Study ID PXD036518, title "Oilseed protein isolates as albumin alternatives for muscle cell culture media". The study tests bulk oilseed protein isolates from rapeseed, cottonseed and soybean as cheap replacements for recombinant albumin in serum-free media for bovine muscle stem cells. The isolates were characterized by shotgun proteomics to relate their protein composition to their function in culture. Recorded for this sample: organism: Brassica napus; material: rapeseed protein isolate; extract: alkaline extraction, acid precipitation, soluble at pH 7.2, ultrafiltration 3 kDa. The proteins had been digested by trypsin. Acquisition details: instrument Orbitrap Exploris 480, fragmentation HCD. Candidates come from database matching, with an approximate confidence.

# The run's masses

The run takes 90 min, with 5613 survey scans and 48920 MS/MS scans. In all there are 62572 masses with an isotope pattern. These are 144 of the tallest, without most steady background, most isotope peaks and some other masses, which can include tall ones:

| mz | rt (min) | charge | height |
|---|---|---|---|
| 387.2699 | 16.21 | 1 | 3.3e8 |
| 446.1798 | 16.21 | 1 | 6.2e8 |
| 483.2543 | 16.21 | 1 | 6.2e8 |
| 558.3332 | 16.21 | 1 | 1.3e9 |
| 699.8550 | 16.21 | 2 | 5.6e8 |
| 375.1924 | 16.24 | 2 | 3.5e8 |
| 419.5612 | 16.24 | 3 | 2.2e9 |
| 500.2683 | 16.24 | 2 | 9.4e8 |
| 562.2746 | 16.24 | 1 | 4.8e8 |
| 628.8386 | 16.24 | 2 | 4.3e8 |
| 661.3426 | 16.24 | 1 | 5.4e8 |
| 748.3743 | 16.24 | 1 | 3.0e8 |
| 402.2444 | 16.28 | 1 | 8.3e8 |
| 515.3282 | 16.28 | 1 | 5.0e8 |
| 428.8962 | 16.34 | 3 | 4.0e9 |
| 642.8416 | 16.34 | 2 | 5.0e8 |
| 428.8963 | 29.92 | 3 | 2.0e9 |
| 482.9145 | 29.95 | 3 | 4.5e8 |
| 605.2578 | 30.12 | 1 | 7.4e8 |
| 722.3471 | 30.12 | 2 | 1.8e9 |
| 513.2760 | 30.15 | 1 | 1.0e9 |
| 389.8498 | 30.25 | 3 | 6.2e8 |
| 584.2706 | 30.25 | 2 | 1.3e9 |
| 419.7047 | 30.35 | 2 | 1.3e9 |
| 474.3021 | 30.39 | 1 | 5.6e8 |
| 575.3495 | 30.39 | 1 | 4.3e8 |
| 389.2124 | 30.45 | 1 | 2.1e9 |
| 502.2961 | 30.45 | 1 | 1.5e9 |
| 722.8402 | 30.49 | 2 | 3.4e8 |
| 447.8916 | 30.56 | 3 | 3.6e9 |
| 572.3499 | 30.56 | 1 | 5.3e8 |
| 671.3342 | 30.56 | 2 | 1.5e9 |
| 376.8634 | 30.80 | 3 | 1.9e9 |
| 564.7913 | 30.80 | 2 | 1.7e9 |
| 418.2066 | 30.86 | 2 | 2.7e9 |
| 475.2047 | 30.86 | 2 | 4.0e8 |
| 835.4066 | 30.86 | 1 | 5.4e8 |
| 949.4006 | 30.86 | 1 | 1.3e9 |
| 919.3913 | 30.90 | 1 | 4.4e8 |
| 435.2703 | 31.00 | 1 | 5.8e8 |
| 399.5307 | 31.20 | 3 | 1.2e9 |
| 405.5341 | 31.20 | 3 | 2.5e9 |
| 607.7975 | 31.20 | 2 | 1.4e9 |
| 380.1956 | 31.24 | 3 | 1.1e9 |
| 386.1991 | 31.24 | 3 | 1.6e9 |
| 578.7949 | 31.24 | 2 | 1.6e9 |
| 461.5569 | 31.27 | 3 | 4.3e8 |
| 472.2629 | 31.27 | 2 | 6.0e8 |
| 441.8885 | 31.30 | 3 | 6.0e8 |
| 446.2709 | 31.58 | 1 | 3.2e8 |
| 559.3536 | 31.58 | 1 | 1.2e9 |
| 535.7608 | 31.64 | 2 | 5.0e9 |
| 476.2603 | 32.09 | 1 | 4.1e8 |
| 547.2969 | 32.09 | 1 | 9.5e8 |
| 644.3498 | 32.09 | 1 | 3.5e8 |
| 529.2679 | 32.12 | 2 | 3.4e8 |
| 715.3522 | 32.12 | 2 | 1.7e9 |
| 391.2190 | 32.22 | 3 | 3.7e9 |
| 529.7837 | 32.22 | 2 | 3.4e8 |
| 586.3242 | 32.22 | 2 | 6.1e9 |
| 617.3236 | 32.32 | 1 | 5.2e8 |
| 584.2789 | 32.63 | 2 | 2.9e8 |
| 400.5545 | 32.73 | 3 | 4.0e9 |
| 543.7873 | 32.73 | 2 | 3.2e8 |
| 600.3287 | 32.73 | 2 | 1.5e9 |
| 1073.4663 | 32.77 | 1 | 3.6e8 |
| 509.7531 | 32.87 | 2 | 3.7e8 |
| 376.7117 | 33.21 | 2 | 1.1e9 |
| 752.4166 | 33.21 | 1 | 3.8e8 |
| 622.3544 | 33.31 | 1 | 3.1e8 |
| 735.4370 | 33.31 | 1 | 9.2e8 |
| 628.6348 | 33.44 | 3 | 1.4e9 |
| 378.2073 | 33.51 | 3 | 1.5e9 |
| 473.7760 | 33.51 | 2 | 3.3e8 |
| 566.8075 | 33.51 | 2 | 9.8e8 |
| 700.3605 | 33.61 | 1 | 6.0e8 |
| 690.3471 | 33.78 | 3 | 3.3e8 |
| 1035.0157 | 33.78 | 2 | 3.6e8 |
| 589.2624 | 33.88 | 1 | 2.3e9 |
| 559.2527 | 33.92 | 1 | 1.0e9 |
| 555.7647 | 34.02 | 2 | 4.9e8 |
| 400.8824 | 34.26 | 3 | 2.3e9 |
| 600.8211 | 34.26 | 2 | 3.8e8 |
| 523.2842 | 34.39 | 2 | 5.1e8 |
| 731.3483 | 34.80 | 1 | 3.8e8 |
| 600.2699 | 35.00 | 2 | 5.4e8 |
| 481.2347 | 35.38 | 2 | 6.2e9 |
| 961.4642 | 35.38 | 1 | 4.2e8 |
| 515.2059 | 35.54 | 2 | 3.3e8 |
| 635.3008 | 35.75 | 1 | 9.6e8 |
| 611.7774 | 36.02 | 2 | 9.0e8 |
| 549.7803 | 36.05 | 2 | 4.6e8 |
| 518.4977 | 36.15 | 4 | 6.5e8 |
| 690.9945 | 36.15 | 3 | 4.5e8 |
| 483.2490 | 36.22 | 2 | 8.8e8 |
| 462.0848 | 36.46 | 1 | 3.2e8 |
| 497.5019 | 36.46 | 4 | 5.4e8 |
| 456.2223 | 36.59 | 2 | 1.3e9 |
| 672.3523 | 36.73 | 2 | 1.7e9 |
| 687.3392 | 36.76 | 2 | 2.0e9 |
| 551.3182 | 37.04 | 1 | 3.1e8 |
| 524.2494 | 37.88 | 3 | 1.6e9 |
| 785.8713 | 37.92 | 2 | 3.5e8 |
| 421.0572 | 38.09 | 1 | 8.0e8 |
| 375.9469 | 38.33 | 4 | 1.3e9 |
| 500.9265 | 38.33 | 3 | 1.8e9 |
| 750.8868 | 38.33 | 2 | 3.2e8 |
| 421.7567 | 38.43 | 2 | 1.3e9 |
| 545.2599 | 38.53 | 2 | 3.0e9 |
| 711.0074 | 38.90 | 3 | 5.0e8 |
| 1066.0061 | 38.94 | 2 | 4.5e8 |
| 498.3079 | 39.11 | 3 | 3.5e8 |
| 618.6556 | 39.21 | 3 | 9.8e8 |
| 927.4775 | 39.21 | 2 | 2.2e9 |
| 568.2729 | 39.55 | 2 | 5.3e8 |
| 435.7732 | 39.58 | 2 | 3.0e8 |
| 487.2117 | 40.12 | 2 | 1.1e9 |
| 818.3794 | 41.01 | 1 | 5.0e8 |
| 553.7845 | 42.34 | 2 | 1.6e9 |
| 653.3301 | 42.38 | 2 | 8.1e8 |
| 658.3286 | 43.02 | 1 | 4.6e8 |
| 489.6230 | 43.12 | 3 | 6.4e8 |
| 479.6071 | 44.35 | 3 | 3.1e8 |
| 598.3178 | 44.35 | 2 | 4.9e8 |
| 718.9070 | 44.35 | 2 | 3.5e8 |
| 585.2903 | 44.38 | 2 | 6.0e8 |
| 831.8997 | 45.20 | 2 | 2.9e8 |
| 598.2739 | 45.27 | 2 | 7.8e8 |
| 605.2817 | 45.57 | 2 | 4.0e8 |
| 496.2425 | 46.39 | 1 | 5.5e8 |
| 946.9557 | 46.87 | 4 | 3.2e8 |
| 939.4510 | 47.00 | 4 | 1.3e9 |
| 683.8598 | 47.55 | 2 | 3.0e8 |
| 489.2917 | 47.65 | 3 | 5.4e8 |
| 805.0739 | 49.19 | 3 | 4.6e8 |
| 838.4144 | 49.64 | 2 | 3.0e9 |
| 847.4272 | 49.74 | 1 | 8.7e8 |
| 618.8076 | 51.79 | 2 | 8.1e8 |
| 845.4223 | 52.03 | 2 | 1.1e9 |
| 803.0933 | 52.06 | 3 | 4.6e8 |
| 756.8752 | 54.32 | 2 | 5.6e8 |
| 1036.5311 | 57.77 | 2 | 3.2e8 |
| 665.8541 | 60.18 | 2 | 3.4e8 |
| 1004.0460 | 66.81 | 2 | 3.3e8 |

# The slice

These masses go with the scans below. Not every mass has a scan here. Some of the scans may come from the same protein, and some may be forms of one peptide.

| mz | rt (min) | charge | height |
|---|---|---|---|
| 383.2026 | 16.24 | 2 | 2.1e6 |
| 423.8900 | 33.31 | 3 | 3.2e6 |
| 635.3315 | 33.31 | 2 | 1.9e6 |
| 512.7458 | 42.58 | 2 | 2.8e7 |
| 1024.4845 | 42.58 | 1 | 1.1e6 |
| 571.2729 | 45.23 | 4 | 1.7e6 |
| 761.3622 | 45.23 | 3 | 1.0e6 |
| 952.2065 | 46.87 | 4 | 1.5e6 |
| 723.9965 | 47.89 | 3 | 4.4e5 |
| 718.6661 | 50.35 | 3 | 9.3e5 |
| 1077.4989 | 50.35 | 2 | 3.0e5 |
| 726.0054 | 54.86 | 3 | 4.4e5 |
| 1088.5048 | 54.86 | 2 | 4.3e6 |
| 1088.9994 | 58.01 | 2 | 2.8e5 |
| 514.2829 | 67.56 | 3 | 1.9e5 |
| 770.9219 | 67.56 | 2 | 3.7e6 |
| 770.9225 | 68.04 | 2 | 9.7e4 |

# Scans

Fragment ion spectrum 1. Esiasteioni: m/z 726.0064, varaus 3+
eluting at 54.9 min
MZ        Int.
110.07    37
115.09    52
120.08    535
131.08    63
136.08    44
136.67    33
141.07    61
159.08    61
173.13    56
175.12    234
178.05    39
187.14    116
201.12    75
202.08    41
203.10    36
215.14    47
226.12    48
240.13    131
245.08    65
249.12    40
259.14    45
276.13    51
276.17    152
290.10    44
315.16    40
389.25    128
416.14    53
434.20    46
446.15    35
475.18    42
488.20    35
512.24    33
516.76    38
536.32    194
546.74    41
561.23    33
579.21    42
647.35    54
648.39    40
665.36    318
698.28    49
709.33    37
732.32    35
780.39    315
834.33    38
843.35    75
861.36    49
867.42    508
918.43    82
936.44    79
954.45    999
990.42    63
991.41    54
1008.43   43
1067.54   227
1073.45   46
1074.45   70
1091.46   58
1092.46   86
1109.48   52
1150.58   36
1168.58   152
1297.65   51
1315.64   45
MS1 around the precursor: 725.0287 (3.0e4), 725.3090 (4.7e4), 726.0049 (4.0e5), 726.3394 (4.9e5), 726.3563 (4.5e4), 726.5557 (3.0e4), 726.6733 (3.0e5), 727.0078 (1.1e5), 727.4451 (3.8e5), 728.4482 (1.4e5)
Candidate: GTVGTNSDEFTLSSDEFITR [firm]
Protein: Jacalin-type lectin domain-containing protein (HID58_070512, A0ABQ7YZ06)
Marked peaks:
mz,ion
175.12,y1
276.17,y2
389.25,y3
536.32,y4
665.36,y5
780.39,y6
867.42,y7
954.45,y8
1067.54,y9
1168.58,y10
159.08,b2
315.16,b4
732.32,b8
861.36,b9
1008.43,b10
1109.48,b11
259.14,y2-NH3
647.35,y5-H2O
936.44,y8-H2O
1150.58,y10-H2O
141.07,b2-H2O
240.13,b3-H2O
512.24,b6-H2O
843.35,b9-H2O
990.42,b10-H2O
1091.46,b11-H2O
131.08,a2
173.13,internal TV-CO
187.14,internal TL-CO
201.12,internal TV
202.08,internal NS
215.14,internal TL
245.08,internal DE
249.12,internal FT
290.10,internal SSD
446.15,internal NSDE
120.08,immonium F

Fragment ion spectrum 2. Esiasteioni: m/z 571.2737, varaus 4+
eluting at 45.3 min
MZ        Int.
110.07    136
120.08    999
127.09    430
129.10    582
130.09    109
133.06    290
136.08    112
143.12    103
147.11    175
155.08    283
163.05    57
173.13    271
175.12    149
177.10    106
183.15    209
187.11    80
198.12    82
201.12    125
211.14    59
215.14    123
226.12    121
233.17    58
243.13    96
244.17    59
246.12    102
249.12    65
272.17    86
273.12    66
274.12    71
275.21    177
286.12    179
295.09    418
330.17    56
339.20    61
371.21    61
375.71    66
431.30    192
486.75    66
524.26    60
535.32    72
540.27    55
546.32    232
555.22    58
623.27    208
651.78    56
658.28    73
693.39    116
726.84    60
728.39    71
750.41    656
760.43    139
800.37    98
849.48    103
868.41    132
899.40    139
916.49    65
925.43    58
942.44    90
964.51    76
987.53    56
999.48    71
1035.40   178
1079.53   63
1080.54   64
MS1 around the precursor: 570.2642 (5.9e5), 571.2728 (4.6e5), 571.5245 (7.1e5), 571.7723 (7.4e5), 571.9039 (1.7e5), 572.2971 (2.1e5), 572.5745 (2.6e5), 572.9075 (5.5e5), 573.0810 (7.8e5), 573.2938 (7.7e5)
Candidate: MGPLGGDKGNEFDDVGFDGVKK [firm]
Protein: Jacalin-type lectin domain-containing protein (HID58_070512, A0ABQ7YZ06)
Marked peaks:
mz,ion
147.11,y1
275.21,y2
431.30,y4
546.32,y5
693.39,y6
750.41,y7
375.71,y7^2
849.48,y8
964.51,y9
1079.53,y10
540.27,y10^2
942.44,y18^2
524.26,y20^4
286.12,b3
129.10,y1-H2O
130.09,y1-NH3
726.84,y13-NH3^2
120.08,immonium F

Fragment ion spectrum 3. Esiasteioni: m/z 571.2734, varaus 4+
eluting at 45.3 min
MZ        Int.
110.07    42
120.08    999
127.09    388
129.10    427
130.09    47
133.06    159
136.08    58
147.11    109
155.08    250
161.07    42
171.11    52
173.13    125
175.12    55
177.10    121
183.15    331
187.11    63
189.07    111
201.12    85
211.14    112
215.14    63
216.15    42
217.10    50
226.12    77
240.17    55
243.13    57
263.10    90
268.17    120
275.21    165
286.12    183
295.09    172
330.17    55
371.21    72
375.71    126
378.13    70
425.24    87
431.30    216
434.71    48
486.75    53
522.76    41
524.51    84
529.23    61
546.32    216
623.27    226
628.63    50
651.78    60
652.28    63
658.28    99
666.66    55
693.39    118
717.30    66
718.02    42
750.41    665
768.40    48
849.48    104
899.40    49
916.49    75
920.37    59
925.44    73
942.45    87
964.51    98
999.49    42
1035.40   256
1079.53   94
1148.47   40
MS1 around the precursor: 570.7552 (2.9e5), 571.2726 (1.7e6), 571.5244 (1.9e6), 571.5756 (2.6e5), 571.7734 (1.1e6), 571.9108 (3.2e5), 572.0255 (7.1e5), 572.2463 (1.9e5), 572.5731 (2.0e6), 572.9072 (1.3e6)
Same precursor as scan 2 and at about the same time. Shared peaks include that scan's y5, y6, y7, y7^2, y8, y9, y10 and y18^2.
Candidate: MGPLGGDKGNEFDDVGFDGVKK [firm]
Protein: Jacalin-type lectin domain-containing protein (HID58_070512, A0ABQ7YZ06)
Marked peaks:
mz,ion
147.11,y1
275.21,y2
431.30,y4
216.15,y4^2
546.32,y5
693.39,y6
750.41,y7
375.71,y7^2
849.48,y8
425.24,y8^2
964.51,y9
1079.53,y10
942.45,y18^2
628.63,y18^3
189.07,b2
286.12,b3
717.30,b14^2
129.10,y1-H2O
130.09,y1-NH3
161.07,a2
127.09,internal GP-CO
155.08,internal GP
171.11,internal LG
183.15,internal PL-CO
211.14,internal PL
263.10,internal FD
268.17,internal GPL
378.13,internal FDD
120.08,immonium F

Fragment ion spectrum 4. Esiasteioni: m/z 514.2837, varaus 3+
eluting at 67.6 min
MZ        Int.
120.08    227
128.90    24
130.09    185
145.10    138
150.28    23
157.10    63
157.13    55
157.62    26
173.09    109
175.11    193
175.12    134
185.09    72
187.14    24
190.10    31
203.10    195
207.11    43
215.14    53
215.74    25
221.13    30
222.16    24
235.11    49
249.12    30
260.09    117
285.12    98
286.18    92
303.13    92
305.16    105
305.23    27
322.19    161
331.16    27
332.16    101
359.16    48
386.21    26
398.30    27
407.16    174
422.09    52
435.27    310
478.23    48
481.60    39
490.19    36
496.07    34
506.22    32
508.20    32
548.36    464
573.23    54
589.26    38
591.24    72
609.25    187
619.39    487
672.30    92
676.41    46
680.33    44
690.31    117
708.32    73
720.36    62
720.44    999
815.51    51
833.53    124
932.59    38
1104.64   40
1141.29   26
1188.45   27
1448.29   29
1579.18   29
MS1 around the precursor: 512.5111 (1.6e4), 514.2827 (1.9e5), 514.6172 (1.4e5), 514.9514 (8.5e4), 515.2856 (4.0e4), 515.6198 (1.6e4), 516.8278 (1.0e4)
Candidate: TTFSGDVITALLFR [firm]
Protein: Jacalin-type lectin domain-containing protein (HID58_070512, A0ABQ7YZ06)
Marked peaks:
mz,ion
175.12,y1
322.19,y2
435.27,y3
548.36,y4
619.39,y5
720.44,y6
833.53,y7
932.59,y8
1104.64,y10
203.10,b2
609.25,b6
708.32,b7
305.16,y2-NH3
815.51,y7-H2O
185.09,b2-H2O
332.16,b3-H2O
591.24,b6-H2O
690.31,b7-H2O
175.11,a2
680.33,a7
145.10,internal TA-CO
173.09,internal TA
187.14,internal IT-CO
207.11,internal FS-CO
215.14,internal IT
221.13,internal TF-CO
235.11,internal FS
249.12,internal TF
260.09,internal SGD
286.18,internal ITA
359.16,internal SGDV
407.16,internal FSGD
120.08,immonium F

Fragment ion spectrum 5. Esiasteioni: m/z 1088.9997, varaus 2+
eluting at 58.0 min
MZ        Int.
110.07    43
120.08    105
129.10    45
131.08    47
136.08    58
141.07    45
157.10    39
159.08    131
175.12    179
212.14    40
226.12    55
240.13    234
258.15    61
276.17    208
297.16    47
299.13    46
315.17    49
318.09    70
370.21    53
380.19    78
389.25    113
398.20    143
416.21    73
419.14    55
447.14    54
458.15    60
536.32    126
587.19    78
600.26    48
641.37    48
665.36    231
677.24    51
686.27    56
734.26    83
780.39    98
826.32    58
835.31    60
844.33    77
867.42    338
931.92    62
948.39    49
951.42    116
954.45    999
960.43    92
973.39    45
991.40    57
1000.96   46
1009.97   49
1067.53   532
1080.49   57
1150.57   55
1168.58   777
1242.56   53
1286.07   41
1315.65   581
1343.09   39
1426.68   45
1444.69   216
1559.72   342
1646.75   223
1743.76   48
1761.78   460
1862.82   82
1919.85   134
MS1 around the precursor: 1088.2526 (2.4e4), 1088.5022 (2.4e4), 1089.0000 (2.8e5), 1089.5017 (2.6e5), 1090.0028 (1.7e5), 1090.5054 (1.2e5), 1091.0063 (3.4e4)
Against scan 1, the neutral mass is about 0.99 Da heavier. Recurring here: scan 1's y3, y4, y5, y6, y7, y8, y9 and y10.
Candidate: GTVGTN[Deamidated]SDEFTLSSDEFITR [firm]
Protein: Jacalin-type lectin domain-containing protein (HID58_070512, A0ABQ7YZ06)
Marked peaks:
mz,ion
175.12,y1
276.17,y2
389.25,y3
536.32,y4
665.36,y5
780.39,y6
867.42,y7
954.45,y8
1067.53,y9
1168.58,y10
1315.65,y11
1444.69,y12
1559.72,y13
1646.75,y14
1761.78,y15
1862.82,y16
931.92,y16^2
1919.85,y17
960.43,y17^2
1009.97,y18^2
159.08,b2
258.15,b3
315.17,b4
416.21,b5
1150.57,y10-H2O
1426.68,y12-H2O
1743.76,y15-H2O
951.42,y17-H2O^2
1000.96,y18-H2O^2
141.07,b2-H2O
240.13,b3-H2O
297.16,b4-H2O
398.20,b5-H2O
600.26,b7-H2O
844.33,b9-H2O
991.40,b10-H2O
131.08,a2
1080.49,precursor-NH3^2
129.10,internal VG-CO
157.10,internal VG
318.09,internal N[Deamidated]SD
419.14,internal TN[Deamidated]SD
447.14,internal N[Deamidated]SDE
120.08,immonium F

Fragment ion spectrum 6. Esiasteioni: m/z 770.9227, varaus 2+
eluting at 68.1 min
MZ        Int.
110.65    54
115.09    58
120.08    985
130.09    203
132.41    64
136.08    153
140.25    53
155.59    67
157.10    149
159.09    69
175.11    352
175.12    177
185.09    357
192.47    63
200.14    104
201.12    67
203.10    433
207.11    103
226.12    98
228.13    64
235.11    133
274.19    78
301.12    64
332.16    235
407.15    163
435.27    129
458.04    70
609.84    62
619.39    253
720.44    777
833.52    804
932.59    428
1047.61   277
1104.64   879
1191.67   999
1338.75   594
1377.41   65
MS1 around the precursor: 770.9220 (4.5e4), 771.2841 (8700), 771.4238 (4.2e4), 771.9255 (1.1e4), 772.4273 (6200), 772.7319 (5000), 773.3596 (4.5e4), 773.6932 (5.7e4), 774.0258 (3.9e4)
The same neutral mass as scan 4, in a different charge state and at about the same time. Shared peaks include that scan's b2, y1, y3, y5, y6, y7, y8 and y10.
Candidate: TTFSGDVITALLFR [firm]
Protein: Jacalin-type lectin domain-containing protein (HID58_070512, A0ABQ7YZ06)
Marked peaks:
mz,ion
175.12,y1
435.27,y3
619.39,y5
720.44,y6
833.52,y7
932.59,y8
1047.61,y9
1104.64,y10
1191.67,y11
1338.75,y12
203.10,b2
185.09,b2-H2O
332.16,b3-H2O
175.11,a2
207.11,internal FS-CO
235.11,internal FS
407.15,internal FSGD
120.08,immonium F

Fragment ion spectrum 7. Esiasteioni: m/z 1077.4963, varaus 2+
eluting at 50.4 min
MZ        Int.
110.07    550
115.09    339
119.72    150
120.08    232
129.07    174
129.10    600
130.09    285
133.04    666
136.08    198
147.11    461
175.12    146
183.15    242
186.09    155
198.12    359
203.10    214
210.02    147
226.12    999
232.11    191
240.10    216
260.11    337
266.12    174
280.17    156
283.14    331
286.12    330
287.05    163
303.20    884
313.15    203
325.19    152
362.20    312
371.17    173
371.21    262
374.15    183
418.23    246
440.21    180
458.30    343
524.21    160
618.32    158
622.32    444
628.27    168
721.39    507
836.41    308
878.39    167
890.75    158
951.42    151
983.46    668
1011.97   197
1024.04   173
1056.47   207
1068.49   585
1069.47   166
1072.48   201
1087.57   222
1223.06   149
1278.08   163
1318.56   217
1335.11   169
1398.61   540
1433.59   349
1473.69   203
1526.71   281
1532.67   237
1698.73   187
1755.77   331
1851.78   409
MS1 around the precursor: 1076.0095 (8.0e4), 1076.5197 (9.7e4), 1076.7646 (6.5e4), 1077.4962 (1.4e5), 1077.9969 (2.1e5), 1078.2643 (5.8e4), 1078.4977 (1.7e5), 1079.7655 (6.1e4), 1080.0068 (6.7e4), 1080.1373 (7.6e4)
Relative to scan 3, this peptide measures about 128.09 Da lighter. The peaks in common include that scan's b3 and y1. Moved by the same mass: that scan's y4 to 303.20 (y3 here), y5 to 418.23 (y4 here), y7 to 622.32 (y6 here), y8 to 721.39 (y7 here), y9 to 836.41 (y8 here).
Candidate: MGPLGGDKGNEFDDVGFDGVK [firm]
Protein: Jacalin-type lectin domain-containing protein (HID58_070512, A0ABQ7YZ06)
Marked peaks:
mz,ion
147.11,y1
303.20,y3
418.23,y4
622.32,y6
721.39,y7
836.41,y8
951.42,y9
1398.61,y13
1526.71,y14
1698.73,y16
1755.77,y17
878.39,y17^2
983.46,y19^2
1011.97,y20^2
286.12,b3
628.27,b7
1056.47,b11
1318.56,b13
1433.59,b14
1532.67,b15
1851.78,b18
129.10,y1-H2O
130.09,y1-NH3
1068.49,precursor-H2O^2
325.19,internal GPLG
440.21,internal PLGGD
120.08,immonium F

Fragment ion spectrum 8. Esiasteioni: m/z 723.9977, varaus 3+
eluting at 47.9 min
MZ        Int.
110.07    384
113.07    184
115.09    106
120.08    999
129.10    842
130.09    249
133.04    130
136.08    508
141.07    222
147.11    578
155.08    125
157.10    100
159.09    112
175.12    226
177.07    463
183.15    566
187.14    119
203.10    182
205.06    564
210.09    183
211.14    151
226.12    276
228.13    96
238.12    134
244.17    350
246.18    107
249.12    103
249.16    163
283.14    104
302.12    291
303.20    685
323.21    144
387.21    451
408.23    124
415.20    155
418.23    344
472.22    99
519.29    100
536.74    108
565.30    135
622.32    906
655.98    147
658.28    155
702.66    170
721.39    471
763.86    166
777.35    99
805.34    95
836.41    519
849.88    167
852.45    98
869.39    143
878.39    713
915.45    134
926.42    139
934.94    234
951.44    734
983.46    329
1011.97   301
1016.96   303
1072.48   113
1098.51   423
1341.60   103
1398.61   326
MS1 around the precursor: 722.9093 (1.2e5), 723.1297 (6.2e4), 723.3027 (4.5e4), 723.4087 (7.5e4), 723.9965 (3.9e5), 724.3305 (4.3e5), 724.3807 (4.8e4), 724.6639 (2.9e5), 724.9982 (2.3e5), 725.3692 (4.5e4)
Against scan 7, the neutral mass is about 15.99 Da heavier. Recurring here: that scan's y6, y7, y8, y9, y13, y17^2, y19^2 and y20^2. Moved by the same mass: scan 7's b3 to 302.12, b11 to 1072.48.
Candidate: M[Oxidation]GPLGGDKGNEFDDVGFDGVK [firm]
Protein: Jacalin-type lectin domain-containing protein (HID58_070512, A0ABQ7YZ06)
Marked peaks:
mz,ion
147.11,y1
246.18,y2
303.20,y3
418.23,y4
565.30,y5
622.32,y6
721.39,y7
836.41,y8
951.44,y9
1098.51,y10
1341.60,y12
1398.61,y13
763.86,y14^2
849.88,y16^2
878.39,y17^2
934.94,y18^2
983.46,y19^2
655.98,y19^3
1011.97,y20^2
205.06,b2
302.12,b3
415.20,b4
472.22,b5
1072.48,b11
536.74,b11^2
129.10,y1-H2O
130.09,y1-NH3
869.39,y17-H2O^2
926.42,y18-NH3^2
141.07,b2-CH4SO
238.12,b3-CH4SO
408.23,b5-CH4SO
177.07,a2
387.21,a4
702.66,precursor-CH4SO^3
155.08,internal GP
157.10,internal VG
183.15,internal PL-CO
211.14,internal PL
228.13,internal LGG
120.08,immonium F

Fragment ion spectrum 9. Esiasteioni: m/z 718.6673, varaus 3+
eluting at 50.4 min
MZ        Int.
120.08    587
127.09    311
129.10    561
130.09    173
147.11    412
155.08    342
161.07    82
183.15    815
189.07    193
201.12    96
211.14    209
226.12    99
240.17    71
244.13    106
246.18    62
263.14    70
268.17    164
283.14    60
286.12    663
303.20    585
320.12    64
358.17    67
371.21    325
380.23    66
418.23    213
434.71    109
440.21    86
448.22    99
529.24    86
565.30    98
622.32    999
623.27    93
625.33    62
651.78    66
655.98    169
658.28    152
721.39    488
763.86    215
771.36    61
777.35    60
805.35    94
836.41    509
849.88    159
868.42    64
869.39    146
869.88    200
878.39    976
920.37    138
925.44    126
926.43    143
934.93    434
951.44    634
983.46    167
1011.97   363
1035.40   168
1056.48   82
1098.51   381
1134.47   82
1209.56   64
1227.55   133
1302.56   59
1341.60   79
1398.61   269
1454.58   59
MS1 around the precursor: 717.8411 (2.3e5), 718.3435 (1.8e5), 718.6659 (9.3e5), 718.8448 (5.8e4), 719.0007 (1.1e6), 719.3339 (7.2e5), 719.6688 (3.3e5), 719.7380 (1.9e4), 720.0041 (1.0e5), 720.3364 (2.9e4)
The same neutral mass as scan 7, at another charge and at about the same time. Shared peaks include scan 7's y6, y7, y8, y9, y13, y17^2, y19^2 and y20^2.
Candidate: MGPLGGDKGNEFDDVGFDGVK [firm]
Protein: Jacalin-type lectin domain-containing protein (HID58_070512, A0ABQ7YZ06)
Marked peaks:
mz,ion
147.11,y1
246.18,y2
303.20,y3
418.23,y4
565.30,y5
622.32,y6
721.39,y7
836.41,y8
951.44,y9
1098.51,y10
1227.55,y11
1341.60,y12
1398.61,y13
763.86,y14^2
849.88,y16^2
878.39,y17^2
934.93,y18^2
983.46,y19^2
655.98,y19^3
1011.97,y20^2
189.07,b2
286.12,b3
1056.48,b11
129.10,y1-H2O
130.09,y1-NH3
869.39,y17-H2O^2
869.88,y17-NH3^2
926.43,y18-NH3^2
161.07,a2
127.09,internal GP-CO
155.08,internal GP
183.15,internal PL-CO
211.14,internal PL
244.13,internal DK
268.17,internal GPL
320.12,internal GFD
358.17,internal GGDK
440.21,internal PLGGD
120.08,immonium F

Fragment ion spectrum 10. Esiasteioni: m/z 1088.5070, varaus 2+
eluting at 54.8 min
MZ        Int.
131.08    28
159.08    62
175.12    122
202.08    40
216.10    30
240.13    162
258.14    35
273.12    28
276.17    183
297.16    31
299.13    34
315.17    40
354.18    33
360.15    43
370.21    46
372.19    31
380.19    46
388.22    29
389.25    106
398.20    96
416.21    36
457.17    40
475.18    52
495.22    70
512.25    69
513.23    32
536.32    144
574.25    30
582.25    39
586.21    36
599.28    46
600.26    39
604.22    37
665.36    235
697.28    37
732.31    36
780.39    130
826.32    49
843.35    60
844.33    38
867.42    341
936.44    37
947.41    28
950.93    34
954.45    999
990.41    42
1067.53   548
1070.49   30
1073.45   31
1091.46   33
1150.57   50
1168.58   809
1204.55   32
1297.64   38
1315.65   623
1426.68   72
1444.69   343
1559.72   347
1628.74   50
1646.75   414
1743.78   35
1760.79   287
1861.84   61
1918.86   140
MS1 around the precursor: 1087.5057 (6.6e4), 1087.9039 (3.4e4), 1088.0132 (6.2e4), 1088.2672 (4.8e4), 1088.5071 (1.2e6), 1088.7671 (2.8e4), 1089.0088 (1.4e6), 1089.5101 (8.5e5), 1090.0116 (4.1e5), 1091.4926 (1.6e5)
Same neutral mass as scan 1, in a different charge state and at about the same time. Recurring here: scan 1's y3, y4, y5, y6, y7, y8, y9 and y10.
Candidate: GTVGTNSDEFTLSSDEFITR [firm]
Protein: Jacalin-type lectin domain-containing protein (HID58_070512, A0ABQ7YZ06)
Marked peaks:
mz,ion
175.12,y1
276.17,y2
389.25,y3
536.32,y4
665.36,y5
780.39,y6
867.42,y7
954.45,y8
1067.53,y9
1168.58,y10
1315.65,y11
1444.69,y12
1559.72,y13
1646.75,y14
1760.79,y15
1861.84,y16
1918.86,y17
159.08,b2
258.14,b3
315.17,b4
416.21,b5
732.31,b8
936.44,y8-H2O
1150.57,y10-H2O
1297.64,y11-H2O
1426.68,y12-H2O
1628.74,y14-H2O
1743.78,y15-NH3
950.93,y17-H2O^2
240.13,b3-H2O
297.16,b4-H2O
398.20,b5-H2O
512.25,b6-H2O
513.23,b6-NH3
599.28,b7-H2O
600.26,b7-NH3
843.35,b9-H2O
844.33,b9-NH3
990.41,b10-H2O
1091.46,b11-H2O
1204.55,b12-H2O
131.08,a2
388.22,a5
202.08,internal NS
216.10,internal TN
273.12,internal GTN
360.15,internal GTNS
372.19,internal VGTN

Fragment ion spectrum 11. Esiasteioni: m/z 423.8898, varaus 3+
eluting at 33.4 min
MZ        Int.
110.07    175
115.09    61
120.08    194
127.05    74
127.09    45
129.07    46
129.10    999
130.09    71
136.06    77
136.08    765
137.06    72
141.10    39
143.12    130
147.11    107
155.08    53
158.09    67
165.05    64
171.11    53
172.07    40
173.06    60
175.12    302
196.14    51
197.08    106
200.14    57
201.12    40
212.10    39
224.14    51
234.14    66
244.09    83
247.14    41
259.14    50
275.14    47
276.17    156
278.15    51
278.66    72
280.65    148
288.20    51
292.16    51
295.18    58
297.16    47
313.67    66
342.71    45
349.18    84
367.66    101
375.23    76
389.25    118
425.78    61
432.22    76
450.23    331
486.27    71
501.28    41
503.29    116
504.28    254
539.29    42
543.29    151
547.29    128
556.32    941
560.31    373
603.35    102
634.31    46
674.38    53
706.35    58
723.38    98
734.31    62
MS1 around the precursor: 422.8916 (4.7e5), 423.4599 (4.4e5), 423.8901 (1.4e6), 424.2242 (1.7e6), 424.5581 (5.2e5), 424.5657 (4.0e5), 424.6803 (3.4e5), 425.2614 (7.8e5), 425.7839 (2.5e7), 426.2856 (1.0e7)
Candidate: KTYGPYGNLTR [firm]
Protein: Jacalin-type lectin domain-containing protein (HID58_070512, A0ABQ7YZ06)
Marked peaks:
mz,ion
175.12,y1
276.17,y2
389.25,y3
503.29,y4
560.31,y5
723.38,y6
450.23,b4
547.29,b5
158.09,y1-NH3
259.14,y2-NH3
486.27,y4-NH3
543.29,y5-NH3
706.35,y6-NH3
432.22,b4-H2O
136.08,immonium Y

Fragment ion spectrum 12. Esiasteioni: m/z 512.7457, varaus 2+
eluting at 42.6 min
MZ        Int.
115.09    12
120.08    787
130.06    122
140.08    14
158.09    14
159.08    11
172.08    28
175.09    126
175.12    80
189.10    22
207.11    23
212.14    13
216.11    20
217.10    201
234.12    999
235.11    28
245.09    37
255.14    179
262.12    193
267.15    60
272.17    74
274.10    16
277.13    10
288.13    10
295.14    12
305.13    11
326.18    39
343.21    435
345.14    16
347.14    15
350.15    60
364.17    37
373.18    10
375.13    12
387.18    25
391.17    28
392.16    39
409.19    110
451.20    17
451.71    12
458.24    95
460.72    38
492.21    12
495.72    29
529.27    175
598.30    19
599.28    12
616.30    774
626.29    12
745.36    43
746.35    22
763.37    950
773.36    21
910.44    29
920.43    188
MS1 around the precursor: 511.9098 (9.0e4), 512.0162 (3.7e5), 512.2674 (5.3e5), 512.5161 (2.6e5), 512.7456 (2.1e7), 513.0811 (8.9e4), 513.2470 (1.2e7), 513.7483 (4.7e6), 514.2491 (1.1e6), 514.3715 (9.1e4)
Candidate: NFFSADAPR [firm]
Protein: Jacalin-type lectin domain-containing protein (HID58_070512, A0ABQ7YZ06)
Marked peaks:
mz,ion
175.12,y1
272.17,y2
343.21,y3
458.24,y4
529.27,y5
616.30,y6
763.37,y7
910.44,y8
262.12,b2
409.19,b3
158.09,y1-NH3
255.14,y2-NH3
326.18,y3-NH3
598.30,y6-H2O
599.28,y6-NH3
745.36,y7-H2O
746.35,y7-NH3
373.18,y7-H2O^2
245.09,b2-NH3
391.17,b3-H2O
392.16,b3-NH3
234.12,a2
159.08,internal SA
207.11,internal FS-CO
217.10,internal FS-H2O
235.11,internal FS
267.15,internal FF-CO
274.10,internal SAD
295.14,internal FF
345.14,internal SADA
120.08,immonium F

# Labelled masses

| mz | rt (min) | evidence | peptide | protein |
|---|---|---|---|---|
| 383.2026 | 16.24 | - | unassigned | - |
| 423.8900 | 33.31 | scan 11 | KTYGPYGNLTR | Jacalin-type lectin domain-containing protein (A0ABQ7YZ06) |
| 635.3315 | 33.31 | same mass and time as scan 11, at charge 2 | KTYGPYGNLTR | Jacalin-type lectin domain-containing protein (A0ABQ7YZ06) |
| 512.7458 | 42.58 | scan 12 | NFFSADAPR | Jacalin-type lectin domain-containing protein (A0ABQ7YZ06) |
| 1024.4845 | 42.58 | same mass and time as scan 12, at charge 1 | NFFSADAPR | Jacalin-type lectin domain-containing protein (A0ABQ7YZ06) |
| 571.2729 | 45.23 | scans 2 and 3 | MGPLGGDKGNEFDDVGFDGVKK | Jacalin-type lectin domain-containing protein (A0ABQ7YZ06) |
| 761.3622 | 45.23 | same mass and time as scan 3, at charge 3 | MGPLGGDKGNEFDDVGFDGVKK | Jacalin-type lectin domain-containing protein (A0ABQ7YZ06) |
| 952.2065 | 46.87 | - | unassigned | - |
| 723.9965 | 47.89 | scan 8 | M[Oxidation]GPLGGDKGNEFDDVGFDGVK | Jacalin-type lectin domain-containing protein (A0ABQ7YZ06) |
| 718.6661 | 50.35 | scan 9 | MGPLGGDKGNEFDDVGFDGVK | Jacalin-type lectin domain-containing protein (A0ABQ7YZ06) |
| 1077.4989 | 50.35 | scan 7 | MGPLGGDKGNEFDDVGFDGVK | Jacalin-type lectin domain-containing protein (A0ABQ7YZ06) |
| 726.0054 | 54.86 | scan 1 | GTVGTNSDEFTLSSDEFITR | Jacalin-type lectin domain-containing protein (A0ABQ7YZ06) |
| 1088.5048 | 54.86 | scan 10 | GTVGTNSDEFTLSSDEFITR | Jacalin-type lectin domain-containing protein (A0ABQ7YZ06) |
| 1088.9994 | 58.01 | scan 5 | GTVGTN[Deamidated]SDEFTLSSDEFITR | Jacalin-type lectin domain-containing protein (A0ABQ7YZ06) |
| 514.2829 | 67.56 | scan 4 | TTFSGDVITALLFR | Jacalin-type lectin domain-containing protein (A0ABQ7YZ06) |
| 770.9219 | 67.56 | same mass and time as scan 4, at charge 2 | TTFSGDVITALLFR | Jacalin-type lectin domain-containing protein (A0ABQ7YZ06) |
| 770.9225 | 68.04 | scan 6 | TTFSGDVITALLFR | Jacalin-type lectin domain-containing protein (A0ABQ7YZ06) |

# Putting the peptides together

- Scans 1, 2, 3, 4, 5, 6, 7, 8, 9, 10, 11 and 12: 6 peptides of Jacalin-type lectin domain-containing protein (HID58_070512, A0ABQ7YZ06). These scans cover residues 40-59, 66-79, 83-102 and 268-289 of its 956 residues.